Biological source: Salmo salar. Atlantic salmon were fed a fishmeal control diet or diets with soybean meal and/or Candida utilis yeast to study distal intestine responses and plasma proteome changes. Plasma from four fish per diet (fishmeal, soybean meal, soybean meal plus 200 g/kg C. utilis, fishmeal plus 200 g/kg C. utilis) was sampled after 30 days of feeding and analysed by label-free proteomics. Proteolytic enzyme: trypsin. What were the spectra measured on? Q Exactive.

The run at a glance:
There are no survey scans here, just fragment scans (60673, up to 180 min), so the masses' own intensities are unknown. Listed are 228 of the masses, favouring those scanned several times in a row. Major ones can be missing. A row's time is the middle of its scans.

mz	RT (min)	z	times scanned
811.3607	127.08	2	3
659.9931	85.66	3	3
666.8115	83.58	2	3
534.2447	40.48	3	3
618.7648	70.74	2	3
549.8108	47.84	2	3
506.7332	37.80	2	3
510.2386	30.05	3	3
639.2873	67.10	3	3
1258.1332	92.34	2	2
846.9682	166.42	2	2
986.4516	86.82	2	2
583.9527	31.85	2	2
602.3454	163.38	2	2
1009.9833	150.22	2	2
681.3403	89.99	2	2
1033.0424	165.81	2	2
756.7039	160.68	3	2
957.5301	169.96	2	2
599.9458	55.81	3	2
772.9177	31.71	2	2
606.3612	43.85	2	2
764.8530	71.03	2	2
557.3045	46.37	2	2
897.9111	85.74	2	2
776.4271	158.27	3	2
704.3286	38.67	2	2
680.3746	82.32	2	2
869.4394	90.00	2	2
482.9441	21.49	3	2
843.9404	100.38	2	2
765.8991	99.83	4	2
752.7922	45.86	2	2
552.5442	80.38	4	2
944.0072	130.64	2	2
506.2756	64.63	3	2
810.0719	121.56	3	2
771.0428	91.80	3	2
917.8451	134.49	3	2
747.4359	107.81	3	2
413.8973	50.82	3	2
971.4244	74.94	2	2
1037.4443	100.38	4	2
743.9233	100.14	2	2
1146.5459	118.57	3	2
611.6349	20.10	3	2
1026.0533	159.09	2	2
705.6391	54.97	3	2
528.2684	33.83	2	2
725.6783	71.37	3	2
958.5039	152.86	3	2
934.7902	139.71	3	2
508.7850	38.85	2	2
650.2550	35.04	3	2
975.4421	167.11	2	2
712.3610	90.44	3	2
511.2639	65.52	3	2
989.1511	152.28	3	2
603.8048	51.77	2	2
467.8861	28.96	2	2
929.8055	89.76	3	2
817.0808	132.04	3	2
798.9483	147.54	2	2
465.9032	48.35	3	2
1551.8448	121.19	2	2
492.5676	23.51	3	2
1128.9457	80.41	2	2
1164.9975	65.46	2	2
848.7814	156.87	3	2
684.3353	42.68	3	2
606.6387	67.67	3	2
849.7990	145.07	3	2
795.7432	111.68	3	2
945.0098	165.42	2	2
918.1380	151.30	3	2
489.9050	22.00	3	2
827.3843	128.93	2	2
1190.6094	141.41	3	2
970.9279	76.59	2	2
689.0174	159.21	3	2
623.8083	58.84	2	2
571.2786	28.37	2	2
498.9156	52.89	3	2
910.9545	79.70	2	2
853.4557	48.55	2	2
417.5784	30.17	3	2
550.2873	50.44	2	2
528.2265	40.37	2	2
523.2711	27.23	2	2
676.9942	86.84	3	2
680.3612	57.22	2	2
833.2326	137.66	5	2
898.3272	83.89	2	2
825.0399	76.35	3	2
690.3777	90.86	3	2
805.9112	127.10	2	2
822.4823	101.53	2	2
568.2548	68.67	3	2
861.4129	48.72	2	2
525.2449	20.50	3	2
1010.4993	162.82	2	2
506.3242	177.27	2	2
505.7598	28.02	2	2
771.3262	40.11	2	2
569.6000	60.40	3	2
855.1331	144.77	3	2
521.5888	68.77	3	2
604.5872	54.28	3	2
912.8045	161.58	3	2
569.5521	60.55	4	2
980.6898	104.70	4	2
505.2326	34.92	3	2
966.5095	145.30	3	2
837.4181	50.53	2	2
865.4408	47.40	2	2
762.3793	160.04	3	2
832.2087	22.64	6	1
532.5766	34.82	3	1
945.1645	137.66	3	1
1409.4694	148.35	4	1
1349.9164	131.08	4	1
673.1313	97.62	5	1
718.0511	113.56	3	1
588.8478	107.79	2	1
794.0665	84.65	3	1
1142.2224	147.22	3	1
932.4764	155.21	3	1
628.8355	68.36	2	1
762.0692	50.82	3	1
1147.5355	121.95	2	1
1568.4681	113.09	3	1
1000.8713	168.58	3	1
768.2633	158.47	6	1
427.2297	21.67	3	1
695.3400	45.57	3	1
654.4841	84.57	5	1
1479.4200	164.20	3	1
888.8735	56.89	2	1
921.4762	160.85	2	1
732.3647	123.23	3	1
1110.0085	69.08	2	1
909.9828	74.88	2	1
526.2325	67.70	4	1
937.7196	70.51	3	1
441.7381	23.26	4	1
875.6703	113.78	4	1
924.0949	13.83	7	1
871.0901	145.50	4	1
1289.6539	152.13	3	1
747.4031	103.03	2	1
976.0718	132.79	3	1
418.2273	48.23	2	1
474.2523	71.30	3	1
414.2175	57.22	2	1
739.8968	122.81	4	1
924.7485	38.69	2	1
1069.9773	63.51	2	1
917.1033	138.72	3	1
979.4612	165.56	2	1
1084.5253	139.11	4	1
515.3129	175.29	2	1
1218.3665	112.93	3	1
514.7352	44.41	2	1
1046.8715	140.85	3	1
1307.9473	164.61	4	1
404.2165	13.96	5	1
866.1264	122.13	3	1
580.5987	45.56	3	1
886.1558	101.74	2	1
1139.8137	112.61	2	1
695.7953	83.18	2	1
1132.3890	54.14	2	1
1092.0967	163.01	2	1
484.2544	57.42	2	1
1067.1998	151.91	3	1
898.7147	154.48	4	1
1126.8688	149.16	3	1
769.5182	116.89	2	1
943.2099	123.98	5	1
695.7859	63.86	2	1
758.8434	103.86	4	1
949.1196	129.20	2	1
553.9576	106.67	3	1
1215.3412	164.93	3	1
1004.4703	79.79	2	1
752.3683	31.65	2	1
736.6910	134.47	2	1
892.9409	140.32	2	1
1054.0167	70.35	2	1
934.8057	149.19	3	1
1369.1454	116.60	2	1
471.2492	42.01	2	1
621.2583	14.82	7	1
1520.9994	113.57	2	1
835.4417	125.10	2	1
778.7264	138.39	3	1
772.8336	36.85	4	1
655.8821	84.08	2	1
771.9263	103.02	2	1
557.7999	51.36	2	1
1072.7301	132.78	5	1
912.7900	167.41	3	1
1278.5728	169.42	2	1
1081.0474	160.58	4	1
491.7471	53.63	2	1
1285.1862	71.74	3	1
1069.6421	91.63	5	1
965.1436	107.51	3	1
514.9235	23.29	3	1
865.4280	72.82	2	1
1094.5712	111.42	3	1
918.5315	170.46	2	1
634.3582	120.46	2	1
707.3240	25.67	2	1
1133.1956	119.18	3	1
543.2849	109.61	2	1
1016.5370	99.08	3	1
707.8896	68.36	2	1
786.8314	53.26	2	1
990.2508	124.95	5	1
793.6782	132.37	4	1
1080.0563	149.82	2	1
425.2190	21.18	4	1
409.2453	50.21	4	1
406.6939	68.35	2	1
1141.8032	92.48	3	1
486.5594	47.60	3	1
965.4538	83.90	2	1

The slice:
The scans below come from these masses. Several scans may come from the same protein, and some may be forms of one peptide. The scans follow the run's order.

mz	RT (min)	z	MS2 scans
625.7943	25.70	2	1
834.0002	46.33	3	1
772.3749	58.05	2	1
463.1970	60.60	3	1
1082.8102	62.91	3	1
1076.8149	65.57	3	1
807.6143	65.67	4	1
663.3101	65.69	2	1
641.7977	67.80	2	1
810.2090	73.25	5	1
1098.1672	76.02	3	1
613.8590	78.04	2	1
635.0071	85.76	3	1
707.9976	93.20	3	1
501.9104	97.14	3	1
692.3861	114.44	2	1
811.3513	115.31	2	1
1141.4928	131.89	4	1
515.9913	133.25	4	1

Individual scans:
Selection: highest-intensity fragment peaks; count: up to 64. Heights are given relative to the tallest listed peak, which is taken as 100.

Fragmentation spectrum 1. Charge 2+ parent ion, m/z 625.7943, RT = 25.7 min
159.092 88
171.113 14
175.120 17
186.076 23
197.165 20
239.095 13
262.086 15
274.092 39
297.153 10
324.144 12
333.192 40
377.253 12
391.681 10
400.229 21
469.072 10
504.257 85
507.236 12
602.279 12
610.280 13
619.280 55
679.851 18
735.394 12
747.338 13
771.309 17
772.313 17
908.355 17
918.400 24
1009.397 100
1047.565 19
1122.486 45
Potential peptides:
- KLTC[Carbamidomethyl]EN[Deamidated]GNWK, probability 98%
Protein: Complement factor H (LOC106595673, A0ABM3CBC1)
Peaks accounted for:
  159.092 immonium W
  262.086 TC[Carbamidomethyl] internal
  333.192 y2+
  504.257 y4+
  619.280 y5+
  747.338 b6+
  908.355 y7+
  918.400 b8+
  1009.397 y8+
  1122.486 y9+

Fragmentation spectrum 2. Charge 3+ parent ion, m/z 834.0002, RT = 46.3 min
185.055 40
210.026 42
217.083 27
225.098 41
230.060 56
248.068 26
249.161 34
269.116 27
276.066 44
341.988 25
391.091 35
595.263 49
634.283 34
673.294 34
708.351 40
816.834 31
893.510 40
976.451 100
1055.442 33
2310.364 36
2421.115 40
Potential peptides:
- C[Carbamidomethyl]DDGEM[Oxidation]QYEDHKPIC[Carbamidomethyl]SHLYS, probability 60%
Protein: Complement factor H (LOC106595673, A0ABM3CBC1), if the peptide is right
Peaks accounted for:
  248.068 a2+
  269.116 y2+
  276.066 b2+
  391.091 b3+
  595.263 PIC[Carbamidomethyl]SH internal
  708.351 PIC[Carbamidomethyl]SHL internal
  976.451 y8+
  1055.442 y17++

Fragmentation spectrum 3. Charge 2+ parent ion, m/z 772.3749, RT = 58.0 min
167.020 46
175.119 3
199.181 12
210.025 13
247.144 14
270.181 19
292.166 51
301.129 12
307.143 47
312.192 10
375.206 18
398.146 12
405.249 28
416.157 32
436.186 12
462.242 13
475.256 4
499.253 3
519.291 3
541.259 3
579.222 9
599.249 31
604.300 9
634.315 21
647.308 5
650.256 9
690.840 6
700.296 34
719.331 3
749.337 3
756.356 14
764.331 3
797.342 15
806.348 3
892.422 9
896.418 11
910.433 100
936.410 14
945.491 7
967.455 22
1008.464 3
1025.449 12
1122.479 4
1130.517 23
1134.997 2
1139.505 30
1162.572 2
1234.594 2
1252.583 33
Potential peptides:
- YKINDPLTYEC[Carbamidomethyl]K, probability 99%
Protein: Complement factor H (LOC106595673, A0ABM3CBC1)
Peaks accounted for:
  292.166 b2+
  307.143 y2+
  312.192 PLT internal
  405.249 b3+
  436.186 y3+
  475.256 PLTY internal
  519.291 b4+
  599.249 y4+
  604.300 PLTYE internal
  634.315 b5+
  690.840 y11++
  700.296 y5+
  764.331 PLTYEC[Carbamidomethyl] internal
  892.422 y7-H2O+
  910.433 y7+
  1025.449 y8+
  1122.479 y9-NH3+
  1139.505 y9+
  1252.583 y10+
Likely also present: DYHYAVGYDSPMK (2+, m/z 773.34): y3+ 375.206, b3+ 416.157, b4+ 579.222, b5+ 650.256, b7+ 806.348, y8+ 896.418, y9+ 967.455, y10+ 1130.517

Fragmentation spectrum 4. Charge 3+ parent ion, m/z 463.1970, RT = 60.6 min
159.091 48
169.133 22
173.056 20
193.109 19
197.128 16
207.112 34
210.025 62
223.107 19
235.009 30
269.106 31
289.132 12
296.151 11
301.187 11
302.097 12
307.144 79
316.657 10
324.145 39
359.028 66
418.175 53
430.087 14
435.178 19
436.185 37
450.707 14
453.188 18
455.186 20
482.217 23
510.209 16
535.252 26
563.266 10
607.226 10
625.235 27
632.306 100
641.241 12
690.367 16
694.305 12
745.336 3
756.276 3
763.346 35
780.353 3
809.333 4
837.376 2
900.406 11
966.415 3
Potential peptides:
- N[Deamidated]GEWHMPVEC[Carbamidomethyl]K, probability 98%
Protein: Complement factor H (LOC106595673, A0ABM3CBC1)
Peaks accounted for:
  159.091 immonium W
  169.133 PV-CO internal
  173.056 b2+
  197.128 PV internal
  269.106 HM internal
  289.132 y2-H2O+
  296.151 WH-CO internal
  302.097 b3+
  307.144 y2+
  316.657 y5++
  324.145 WH internal
  418.175 y3-H2O+
  435.178 EWH-H2O internal
  436.185 y3+
  450.707 y7++
  453.188 EWH internal
  455.186 WHM internal
  510.209 GEWH internal
  535.252 y4+
  607.226 b5-H2O+
  625.235 b5+
  632.306 y5+
  745.336 y6-H2O+
  756.276 b6+
  763.346 y6+
  900.406 y7+

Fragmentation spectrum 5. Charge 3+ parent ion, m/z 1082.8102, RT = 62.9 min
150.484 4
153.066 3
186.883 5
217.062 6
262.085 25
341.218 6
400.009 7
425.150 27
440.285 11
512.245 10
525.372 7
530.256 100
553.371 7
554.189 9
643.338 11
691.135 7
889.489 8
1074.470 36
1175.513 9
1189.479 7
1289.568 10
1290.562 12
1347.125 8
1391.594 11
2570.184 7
Potential peptides:
- M[Oxidation]NYELLDSNARPTATC[Carbamidomethyl]TTN[Deamidated]GWTQTHGC[Carbamidomethyl]K isolated at M+2, probability 90%
Protein: Complement factor H (LOC106595673, A0ABM3CBC1)
Peaks accounted for:
  262.085 b2+
  425.150 b3+
  554.189 b4+
  1074.470 y9+
  1175.513 y21++
  1289.568 y23++
  1391.594 y12+

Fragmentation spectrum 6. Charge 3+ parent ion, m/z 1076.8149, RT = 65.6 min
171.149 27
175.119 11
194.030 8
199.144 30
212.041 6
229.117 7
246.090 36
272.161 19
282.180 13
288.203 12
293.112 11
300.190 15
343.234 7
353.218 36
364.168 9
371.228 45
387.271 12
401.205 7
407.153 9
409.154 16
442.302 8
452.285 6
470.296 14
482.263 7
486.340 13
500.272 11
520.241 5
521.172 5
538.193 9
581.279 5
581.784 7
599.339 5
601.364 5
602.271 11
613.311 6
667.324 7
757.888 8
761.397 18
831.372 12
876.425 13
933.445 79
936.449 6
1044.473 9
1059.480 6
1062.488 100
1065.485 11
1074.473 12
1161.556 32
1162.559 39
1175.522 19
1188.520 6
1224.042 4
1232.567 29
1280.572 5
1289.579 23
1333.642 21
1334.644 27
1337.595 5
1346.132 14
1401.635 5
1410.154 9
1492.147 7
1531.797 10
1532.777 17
Potential peptides:
- MNYELLDSNARPTATC[Carbamidomethyl]TTN[Deamidated]GWTQTHGC[Carbamidomethyl]K, probability 40%
- MNYELLDSN[Deamidated]ARPTATC[Carbamidomethyl]TTNGWTQTHGC[Carbamidomethyl]K, probability 25%
- MNYELLDSNARPTATC[Carbamidomethyl]TTNGWTQTHGC[Carbamidomethyl]K isolated at M+1, probability 10%
Protein: Complement factor H (LOC106595673, A0ABM3CBC1), if the peptide is right
Peaks accounted for (best match):
  246.090 b2+
  364.168 y3+
  409.154 b3+
  521.172 b4-NH3+
  538.193 b4+
  602.271 y5+
  831.372 y7+
  1074.473 y9+
  1175.522 y21++
  1224.042 y22-H2O++
  1280.572 y23-H2O++
  1289.579 y23++
  1337.595 y24-NH3++
  1346.132 y24++
  1401.635 y25-H2O++
  1492.147 y26++

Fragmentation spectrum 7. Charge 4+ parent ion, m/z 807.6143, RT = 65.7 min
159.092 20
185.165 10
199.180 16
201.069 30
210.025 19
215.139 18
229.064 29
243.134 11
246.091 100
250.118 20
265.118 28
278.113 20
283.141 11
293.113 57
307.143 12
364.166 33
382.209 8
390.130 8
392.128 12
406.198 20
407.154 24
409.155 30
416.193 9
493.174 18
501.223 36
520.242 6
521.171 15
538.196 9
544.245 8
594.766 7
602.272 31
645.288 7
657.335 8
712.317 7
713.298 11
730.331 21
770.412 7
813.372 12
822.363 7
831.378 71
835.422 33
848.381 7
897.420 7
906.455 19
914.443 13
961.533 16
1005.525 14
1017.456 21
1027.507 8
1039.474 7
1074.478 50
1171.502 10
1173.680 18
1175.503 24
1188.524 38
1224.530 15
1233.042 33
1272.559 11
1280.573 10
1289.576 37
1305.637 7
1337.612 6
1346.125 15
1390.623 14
Potential peptides:
- MNYELLDSNARPTATC[Carbamidomethyl]TTNGWTQTHGC[Carbamidomethyl]K, probability 99%
Protein: Complement factor H (LOC106595673, A0ABM3CBC1)
Peaks accounted for:
  159.092 immonium W
  215.139 EL-CO internal
  229.064 b2-NH3+
  243.134 EL internal
  246.091 b2+
  250.118 NY-CO internal
  265.118 YE-CO internal
  278.113 NY internal
  293.113 YE internal
  307.143 y2+
  364.166 y3+
  392.128 b3-NH3+
  406.198 YEL internal
  407.154 NYE internal
  409.155 b3+
  416.193 y7++
  501.223 y4+
  520.242 NYEL internal
  521.171 b4-NH3+
  538.196 b4+
  594.766 y10++
  602.272 y5+
  645.288 y11++
  712.317 y6-H2O+
  713.298 y6-NH3+
  730.331 y6+
  813.372 y7-H2O+
  831.378 y7+
  897.420 y24+++
  1017.456 y8+
  1074.478 y9+
  1171.502 y10-NH3+
  1188.524 y10+
  1280.573 y23-NH3++
  1289.576 y11+
  1390.623 y12+

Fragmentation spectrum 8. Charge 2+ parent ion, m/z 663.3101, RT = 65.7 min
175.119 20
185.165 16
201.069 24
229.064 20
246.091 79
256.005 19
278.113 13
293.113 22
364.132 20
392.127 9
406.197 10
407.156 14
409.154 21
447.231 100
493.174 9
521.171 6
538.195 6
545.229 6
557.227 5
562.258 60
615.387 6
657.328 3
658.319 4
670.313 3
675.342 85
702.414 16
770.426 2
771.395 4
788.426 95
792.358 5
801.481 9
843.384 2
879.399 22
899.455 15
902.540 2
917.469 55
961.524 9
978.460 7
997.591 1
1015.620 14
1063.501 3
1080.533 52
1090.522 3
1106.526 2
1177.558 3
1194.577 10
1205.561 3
Relative to scan 7, this peptide measures about 1901.82 Da lighter. Recurring here: scan 7's b2+, b3+ and b4+.
Potential peptides:
- MNYELLDSNAR, probability 99%
Protein: Complement factor H (LOC106595673, A0ABM3CBC1)
Peaks accounted for:
  175.119 y1+
  229.064 b2-NH3+
  246.091 b2+
  278.113 NY internal
  293.113 YE internal
  392.127 b3-NH3+
  406.197 YEL internal
  407.156 NYE internal
  409.154 b3+
  447.231 y4+
  521.171 b4-NH3+
  538.195 b4+
  545.229 y5-NH3+
  562.258 y5+
  657.328 y6-H2O+
  658.319 y6-NH3+
  675.342 y6+
  771.395 y7-NH3+
  788.426 y7+
  879.399 b7+
  899.455 y8-H2O+
  917.469 y8+
  1063.501 y9-NH3+
  1080.533 y9+
  1177.558 y10-NH3+
  1194.577 y10+

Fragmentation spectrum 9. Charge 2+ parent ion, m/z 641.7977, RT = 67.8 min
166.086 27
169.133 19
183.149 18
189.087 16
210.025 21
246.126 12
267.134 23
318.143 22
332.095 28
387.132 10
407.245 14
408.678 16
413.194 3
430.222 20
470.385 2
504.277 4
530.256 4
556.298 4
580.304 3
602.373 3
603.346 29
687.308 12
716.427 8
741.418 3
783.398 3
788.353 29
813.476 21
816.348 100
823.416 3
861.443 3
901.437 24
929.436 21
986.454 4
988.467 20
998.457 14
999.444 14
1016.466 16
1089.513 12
Potential peptides:
- C[Carbamidomethyl]LRPC[Carbamidomethyl]EISTF, probability 99%
Protein: Complement factor H (LOC106595673, A0ABM3CBC1)
Peaks accounted for:
  166.086 y1+
  189.087 ST internal
  246.126 a2+
  267.134 y2+
  387.132 PC[Carbamidomethyl]E internal
  408.678 b6++
  413.194 b3-NH3+
  430.222 b3+
  687.308 b5+
  788.353 a6+
  816.348 b6+
  901.437 a7+
  929.436 b7+
  988.467 a8+
  998.457 b8-H2O+
  999.444 b8-NH3+
  1016.466 b8+

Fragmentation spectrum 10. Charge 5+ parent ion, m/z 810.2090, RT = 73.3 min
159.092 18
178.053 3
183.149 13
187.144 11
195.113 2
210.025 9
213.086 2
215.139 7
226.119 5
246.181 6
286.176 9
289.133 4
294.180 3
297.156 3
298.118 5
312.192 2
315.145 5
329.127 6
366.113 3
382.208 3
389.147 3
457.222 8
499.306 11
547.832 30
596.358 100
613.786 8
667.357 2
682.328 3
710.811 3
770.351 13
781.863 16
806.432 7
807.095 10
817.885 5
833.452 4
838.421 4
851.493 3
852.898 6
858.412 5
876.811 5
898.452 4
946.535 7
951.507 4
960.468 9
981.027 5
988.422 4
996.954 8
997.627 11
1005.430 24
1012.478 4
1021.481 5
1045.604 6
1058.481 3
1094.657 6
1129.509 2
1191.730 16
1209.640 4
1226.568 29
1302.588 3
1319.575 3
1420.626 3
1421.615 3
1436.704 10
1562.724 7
Potential peptides:
- KTVTC[Carbamidomethyl]NDGEWQTPLPAC[Carbamidomethyl]KPQGVIC[Carbamidomethyl]DPPPKVENAIVK, probability 90%
Protein: Complement factor H (LOC106595673, A0ABM3CBC1)
Peaks accounted for:
  159.092 immonium W
  195.113 PP internal
  213.086 DP internal
  226.119 PQ internal
  246.181 y2+
  289.133 C[Carbamidomethyl]K internal
  312.192 b3-NH3+
  315.145 WQ internal
  329.127 PAC[Carbamidomethyl] internal
  382.208 PQGV internal
  389.147 IC[Carbamidomethyl]D internal
  457.222 PAC[Carbamidomethyl]K internal
  499.306 y9++
  547.832 y10++
  596.358 y11++
  667.357 PLPAC[Carbamidomethyl]K internal
  710.811 b12++
  806.432 y22+++
  981.027 y18++
  1005.430 b9+
  1094.657 y10+
  1319.575 b11+
  1420.626 b12+

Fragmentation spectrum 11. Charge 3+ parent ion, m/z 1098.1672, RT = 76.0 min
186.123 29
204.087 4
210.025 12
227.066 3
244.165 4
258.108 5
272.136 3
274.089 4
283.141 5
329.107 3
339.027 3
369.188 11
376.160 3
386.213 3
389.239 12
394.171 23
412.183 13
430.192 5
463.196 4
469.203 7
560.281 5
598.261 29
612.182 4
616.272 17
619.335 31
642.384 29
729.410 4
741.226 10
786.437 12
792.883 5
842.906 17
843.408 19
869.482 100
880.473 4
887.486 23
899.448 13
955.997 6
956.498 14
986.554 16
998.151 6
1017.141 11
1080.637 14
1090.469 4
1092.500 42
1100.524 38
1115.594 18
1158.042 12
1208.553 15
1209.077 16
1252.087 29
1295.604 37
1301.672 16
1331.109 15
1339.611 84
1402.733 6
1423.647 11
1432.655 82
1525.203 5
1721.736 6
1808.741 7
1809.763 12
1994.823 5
Potential peptides:
- EDGKWSSSTDC[Carbamidomethyl]ELITC[Carbamidomethyl]GEPRDPLVSSPNR, probability 99%
Protein: Complement factor H (LOC106595673, A0ABM3CBC1)
Peaks accounted for:
  186.123 GK internal
  227.066 b2-H2O+
  272.136 y2-NH3+
  369.188 y3-NH3+
  386.213 y3+
  412.183 b4-H2O+
  430.192 b4+
  560.281 y5+
  598.261 b5-H2O+
  616.272 b5+
  619.335 y11++
  842.906 y15++
  843.408 y15++ 13C
  869.482 y8+
  899.448 y16++
  955.997 y17++
  956.498 y17++ 13C
  1092.500 parent-NH3+++
  1100.524 y19++
  1158.042 y20++
  1208.553 y21++
  1252.087 y22++
  1295.604 y23++
  1423.647 y25-NH3++

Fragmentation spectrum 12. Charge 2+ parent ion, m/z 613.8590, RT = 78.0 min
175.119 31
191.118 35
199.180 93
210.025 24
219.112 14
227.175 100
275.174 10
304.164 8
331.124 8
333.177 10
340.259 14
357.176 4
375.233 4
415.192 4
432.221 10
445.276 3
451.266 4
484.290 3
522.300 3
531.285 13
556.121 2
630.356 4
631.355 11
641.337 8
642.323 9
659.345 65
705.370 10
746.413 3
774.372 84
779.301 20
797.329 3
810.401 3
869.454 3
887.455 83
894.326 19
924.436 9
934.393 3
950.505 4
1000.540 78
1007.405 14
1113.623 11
Potential peptides:
- ILILDQVQER, probability 99%
Protein: Complement factor H (LOC106595673, A0ABM3CBC1)
Peaks accounted for:
  175.119 y1+
  199.180 a2+
  227.175 b2+
  304.164 y2+
  340.259 b3+
  357.176 LDQ internal
  415.192 y3-NH3+
  432.221 y3+
  531.285 y4+
  641.337 y5-H2O+
  642.323 y5-NH3+
  659.345 y5+
  774.372 y6+
  869.454 y7-H2O+
  887.455 y7+
  1000.540 y8+
  1113.623 y9+

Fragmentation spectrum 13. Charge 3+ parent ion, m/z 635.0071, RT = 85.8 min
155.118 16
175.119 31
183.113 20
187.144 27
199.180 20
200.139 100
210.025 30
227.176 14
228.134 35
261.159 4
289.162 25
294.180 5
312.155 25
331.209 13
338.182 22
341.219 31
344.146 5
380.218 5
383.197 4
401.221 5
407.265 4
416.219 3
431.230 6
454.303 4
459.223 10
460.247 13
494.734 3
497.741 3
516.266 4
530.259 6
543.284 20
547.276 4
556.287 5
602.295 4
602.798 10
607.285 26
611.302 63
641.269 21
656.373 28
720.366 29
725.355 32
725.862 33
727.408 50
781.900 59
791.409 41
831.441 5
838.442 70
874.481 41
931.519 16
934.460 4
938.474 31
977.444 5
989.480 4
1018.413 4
Potential peptides:
- NILILDQVQERYENR, probability 99%
Protein: Complement factor H (LOC106595673, A0ABM3CBC1)
Peaks accounted for:
  175.119 y1+
  199.180 IL-CO internal
  200.139 a2+
  227.176 IL internal
  228.134 b2+
  289.162 y2+
  341.219 b3+
  454.303 b4+
  497.741 y7++
  547.276 y8++
  602.295 y9-H2O++
  611.302 y9++
  725.355 y11++
  725.862 y11++ 13C
  781.900 y12++
  838.442 y13++
  977.444 y7-NH3+

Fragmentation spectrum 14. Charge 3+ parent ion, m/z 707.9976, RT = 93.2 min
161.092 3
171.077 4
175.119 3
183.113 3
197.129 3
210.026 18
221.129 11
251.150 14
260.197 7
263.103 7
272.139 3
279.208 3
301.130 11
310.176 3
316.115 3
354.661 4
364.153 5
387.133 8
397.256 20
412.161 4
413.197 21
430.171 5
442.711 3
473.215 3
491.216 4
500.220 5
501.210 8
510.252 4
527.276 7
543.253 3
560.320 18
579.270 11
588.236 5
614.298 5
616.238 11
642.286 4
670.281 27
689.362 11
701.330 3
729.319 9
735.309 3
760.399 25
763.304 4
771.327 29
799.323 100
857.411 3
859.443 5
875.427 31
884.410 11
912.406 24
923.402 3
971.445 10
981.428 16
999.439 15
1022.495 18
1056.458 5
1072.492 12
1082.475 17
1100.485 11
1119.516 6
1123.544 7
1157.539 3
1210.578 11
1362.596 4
Potential peptides:
- C[Pyro-carbamidomethyl]LRPC[Carbamidomethyl]EISTFDAEYHLK, probability 70%
Protein: Complement factor H (LOC106595673, A0ABM3CBC1), if the peptide is right
Peaks accounted for:
  251.150 HL internal
  260.197 y2+
  263.103 FD internal
  301.130 YH internal
  316.115 DAE internal
  364.153 TFD internal
  387.133 PC[Carbamidomethyl]E internal
  397.256 y3+
  412.161 EYH-H2O internal
  413.197 b3+
  430.171 EYH internal
  491.216 b8-H2O++
  500.220 b8++
  501.210 AEYH internal
  510.252 b4+
  527.276 LRPC[Carbamidomethyl] internal
  543.253 EYHL internal
  560.320 y4+
  642.286 a5+
  670.281 b5+
  689.362 y5+
  760.399 y6+
  771.327 a6+
  799.323 b6+
  857.411 y7-H2O+
  875.427 y7+
  884.410 a7+
  912.406 b7+
  971.445 a8+
  981.428 b8-H2O+
  999.439 b8+
  1022.495 y8+
  1072.492 a9+
  1082.475 b9-H2O+
  1100.485 b9+
  1123.544 y9+
  1210.578 y10+

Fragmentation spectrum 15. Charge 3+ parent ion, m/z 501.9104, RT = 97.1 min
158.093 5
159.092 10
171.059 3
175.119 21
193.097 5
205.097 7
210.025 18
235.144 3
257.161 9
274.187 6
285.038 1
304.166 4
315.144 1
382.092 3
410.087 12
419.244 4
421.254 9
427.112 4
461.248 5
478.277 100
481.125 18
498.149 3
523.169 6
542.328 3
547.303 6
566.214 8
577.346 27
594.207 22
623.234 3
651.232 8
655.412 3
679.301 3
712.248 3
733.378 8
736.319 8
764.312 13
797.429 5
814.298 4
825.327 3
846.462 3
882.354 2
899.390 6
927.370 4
Potential peptides: not identified

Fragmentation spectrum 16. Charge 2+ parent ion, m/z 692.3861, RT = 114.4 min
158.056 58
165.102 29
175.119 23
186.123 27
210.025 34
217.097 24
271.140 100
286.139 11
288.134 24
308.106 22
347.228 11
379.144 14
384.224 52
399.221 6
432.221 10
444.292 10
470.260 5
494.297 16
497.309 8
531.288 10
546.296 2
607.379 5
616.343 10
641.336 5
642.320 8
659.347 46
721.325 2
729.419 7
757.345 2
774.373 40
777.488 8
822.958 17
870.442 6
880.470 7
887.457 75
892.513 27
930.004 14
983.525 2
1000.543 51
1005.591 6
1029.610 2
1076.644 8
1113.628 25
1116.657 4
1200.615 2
Relative to scan 12, this peptide measures about 157.05 Da heavier. Shared peaks include scan 12's y1+, y3+, y4+, y5+, y6+, y7+, y8+ and y9+. Moved by the same mass: that scan's b2+ to 384.224 (b3+ here), b3+ to 497.309 (b4+ here).
Potential peptides:
- [Carbamyl]-NILILDQVQER, probability 90%
Protein: Complement factor H (LOC106595673, A0ABM3CBC1)
Peaks accounted for:
  158.056 b1+
  175.119 y1+
  271.140 b2+
  384.224 b3+
  432.221 y3+
  470.260 ILDQ internal
  497.309 b4+
  531.288 y4+
  641.336 y5-H2O+
  642.320 y5-NH3+
  659.347 y5+
  757.345 y6-NH3+
  774.373 y6+
  887.457 y7+
  1000.543 y8+
  1113.628 y9+

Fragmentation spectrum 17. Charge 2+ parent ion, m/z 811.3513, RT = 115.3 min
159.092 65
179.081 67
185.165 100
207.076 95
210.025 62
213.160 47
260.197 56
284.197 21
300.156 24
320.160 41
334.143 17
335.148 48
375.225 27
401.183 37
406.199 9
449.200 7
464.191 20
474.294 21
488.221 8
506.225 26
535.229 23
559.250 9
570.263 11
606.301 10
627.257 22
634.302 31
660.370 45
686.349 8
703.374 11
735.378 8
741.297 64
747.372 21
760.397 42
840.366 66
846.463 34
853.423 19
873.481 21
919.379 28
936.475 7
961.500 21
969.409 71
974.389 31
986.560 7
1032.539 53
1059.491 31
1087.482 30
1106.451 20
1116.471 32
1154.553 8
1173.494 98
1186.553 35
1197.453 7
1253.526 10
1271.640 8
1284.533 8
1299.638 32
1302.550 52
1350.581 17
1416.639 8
Potential peptides:
- [Carbamyl]-YIEGFEVNYEC[Carbamidomethyl]R, probability 90%
Protein: Complement factor H (LOC106595673, A0ABM3CBC1)
Peaks accounted for:
  179.081 a1+
  207.076 b1+
  300.156 IEG internal
  320.160 b2+
  335.148 y2+
  449.200 b3+
  464.191 y3+
  506.225 b4+
  627.257 y4+
  741.297 y5+
  840.366 y6+
  969.409 y7+
  1116.471 y8+
  1173.494 y9+
  1284.533 y10-H2O+
  1302.550 y10+

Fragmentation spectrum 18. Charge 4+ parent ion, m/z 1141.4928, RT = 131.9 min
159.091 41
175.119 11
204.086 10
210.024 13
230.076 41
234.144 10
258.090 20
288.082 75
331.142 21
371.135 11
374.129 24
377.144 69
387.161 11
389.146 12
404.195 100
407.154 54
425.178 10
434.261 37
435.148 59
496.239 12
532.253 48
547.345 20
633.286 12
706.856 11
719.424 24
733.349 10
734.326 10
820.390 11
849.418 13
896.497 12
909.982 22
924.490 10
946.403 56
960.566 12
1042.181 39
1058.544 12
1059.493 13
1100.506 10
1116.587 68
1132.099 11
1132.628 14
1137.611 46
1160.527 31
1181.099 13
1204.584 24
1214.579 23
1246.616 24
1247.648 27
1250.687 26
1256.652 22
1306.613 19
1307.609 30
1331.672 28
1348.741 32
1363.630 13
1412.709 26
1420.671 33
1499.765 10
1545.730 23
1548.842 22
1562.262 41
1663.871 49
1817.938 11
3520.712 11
Potential peptides:
- DDGFLWC[Carbamidomethyl]STTYNFDDDGKYGFC[Carbamidomethyl]PHELLFTLGGNADGAPC[Carbamidomethyl]K isolated at M+2, probability 75%
- DDGFLWC[Carbamidomethyl]STTYN[Deamidated]FDDDGKYGFC[Carbamidomethyl]PHELLFTLGGNADGAPC[Carbamidomethyl]K isolated at M+1, probability 10%
Protein: 72 kDa type IV collagenase (LOC106562416, A0A1S3KVU5)
Peaks accounted for (best match):
  159.091 immonium W
  288.082 b3+
  377.144 NFD internal
  404.195 y3+
  407.154 a4+
  425.178 YNF internal
  435.148 b4+
  532.253 y5+
  734.326 b6+
  946.403 y10+
  1059.493 y11+
  1160.527 y12+
  1307.609 y13+
  1420.671 y14+

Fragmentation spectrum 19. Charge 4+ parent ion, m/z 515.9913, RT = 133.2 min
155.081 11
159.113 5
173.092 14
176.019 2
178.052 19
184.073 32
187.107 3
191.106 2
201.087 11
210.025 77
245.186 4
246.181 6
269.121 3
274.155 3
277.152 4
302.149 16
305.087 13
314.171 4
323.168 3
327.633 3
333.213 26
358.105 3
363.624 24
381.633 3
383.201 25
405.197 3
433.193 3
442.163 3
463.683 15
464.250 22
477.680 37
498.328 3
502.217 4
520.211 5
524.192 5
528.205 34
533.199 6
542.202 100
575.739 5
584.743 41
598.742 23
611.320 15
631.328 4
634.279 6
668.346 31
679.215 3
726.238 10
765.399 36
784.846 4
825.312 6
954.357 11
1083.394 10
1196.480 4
Potential peptides: no reliable match

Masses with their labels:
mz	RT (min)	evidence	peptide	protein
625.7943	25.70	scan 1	KLTC[Carbamidomethyl]EN[Deamidated]GNWK	Complement factor H (A0ABM3CBC1)
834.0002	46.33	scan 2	C[Carbamidomethyl]DDGEM[Oxidation]QYEDHKPIC[Carbamidomethyl]SHLYS (uncertain)	Complement factor H (A0ABM3CBC1), if the peptide is right
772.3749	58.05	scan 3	YKINDPLTYEC[Carbamidomethyl]K	Complement factor H (A0ABM3CBC1)
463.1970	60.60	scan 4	N[Deamidated]GEWHMPVEC[Carbamidomethyl]K	Complement factor H (A0ABM3CBC1)
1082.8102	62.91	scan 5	M[Oxidation]NYELLDSNARPTATC[Carbamidomethyl]TTN[Deamidated]GWTQTHGC[Carbamidomethyl]K isolated at M+2	Complement factor H (A0ABM3CBC1)
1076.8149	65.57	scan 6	MNYELLDSNARPTATC[Carbamidomethyl]TTN[Deamidated]GWTQTHGC[Carbamidomethyl]K (only a guess)	Complement factor H (A0ABM3CBC1), if the peptide is right
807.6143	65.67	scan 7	MNYELLDSNARPTATC[Carbamidomethyl]TTNGWTQTHGC[Carbamidomethyl]K	Complement factor H (A0ABM3CBC1)
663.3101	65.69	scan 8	MNYELLDSNAR	Complement factor H (A0ABM3CBC1)
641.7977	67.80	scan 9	C[Carbamidomethyl]LRPC[Carbamidomethyl]EISTF	Complement factor H (A0ABM3CBC1)
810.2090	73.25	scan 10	KTVTC[Carbamidomethyl]NDGEWQTPLPAC[Carbamidomethyl]KPQGVIC[Carbamidomethyl]DPPPKVENAIVK	Complement factor H (A0ABM3CBC1)
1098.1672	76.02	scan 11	EDGKWSSSTDC[Carbamidomethyl]ELITC[Carbamidomethyl]GEPRDPLVSSPNR	Complement factor H (A0ABM3CBC1)
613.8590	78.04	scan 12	ILILDQVQER	Complement factor H (A0ABM3CBC1)
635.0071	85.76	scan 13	NILILDQVQERYENR	Complement factor H (A0ABM3CBC1)
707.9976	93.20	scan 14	C[Pyro-carbamidomethyl]LRPC[Carbamidomethyl]EISTFDAEYHLK (uncertain)	Complement factor H (A0ABM3CBC1), if the peptide is right
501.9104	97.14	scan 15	unassigned	-
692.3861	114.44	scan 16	[Carbamyl]-NILILDQVQER	Complement factor H (A0ABM3CBC1)
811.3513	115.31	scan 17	[Carbamyl]-YIEGFEVNYEC[Carbamidomethyl]R	Complement factor H (A0ABM3CBC1)
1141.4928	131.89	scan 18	DDGFLWC[Carbamidomethyl]STTYNFDDDGKYGFC[Carbamidomethyl]PHELLFTLGGNADGAPC[Carbamidomethyl]K isolated at M+2 (uncertain)	72 kDa type IV collagenase (A0A1S3KVU5)
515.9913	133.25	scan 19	unassigned	-

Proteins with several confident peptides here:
- Scans 1, 3, 4, 5, 7, 8, 9, 10, 11, 12, 13, 16 and 17: 12 peptides of Complement factor H (LOC106595673, A0ABM3CBC1). These scans cover residues 321-349, 412-451, 557-592, 599-610, 620-629, 648-662, 684-694 and 751-760 of its 825 residues. Scans 2, 6 and 14 may belong here too.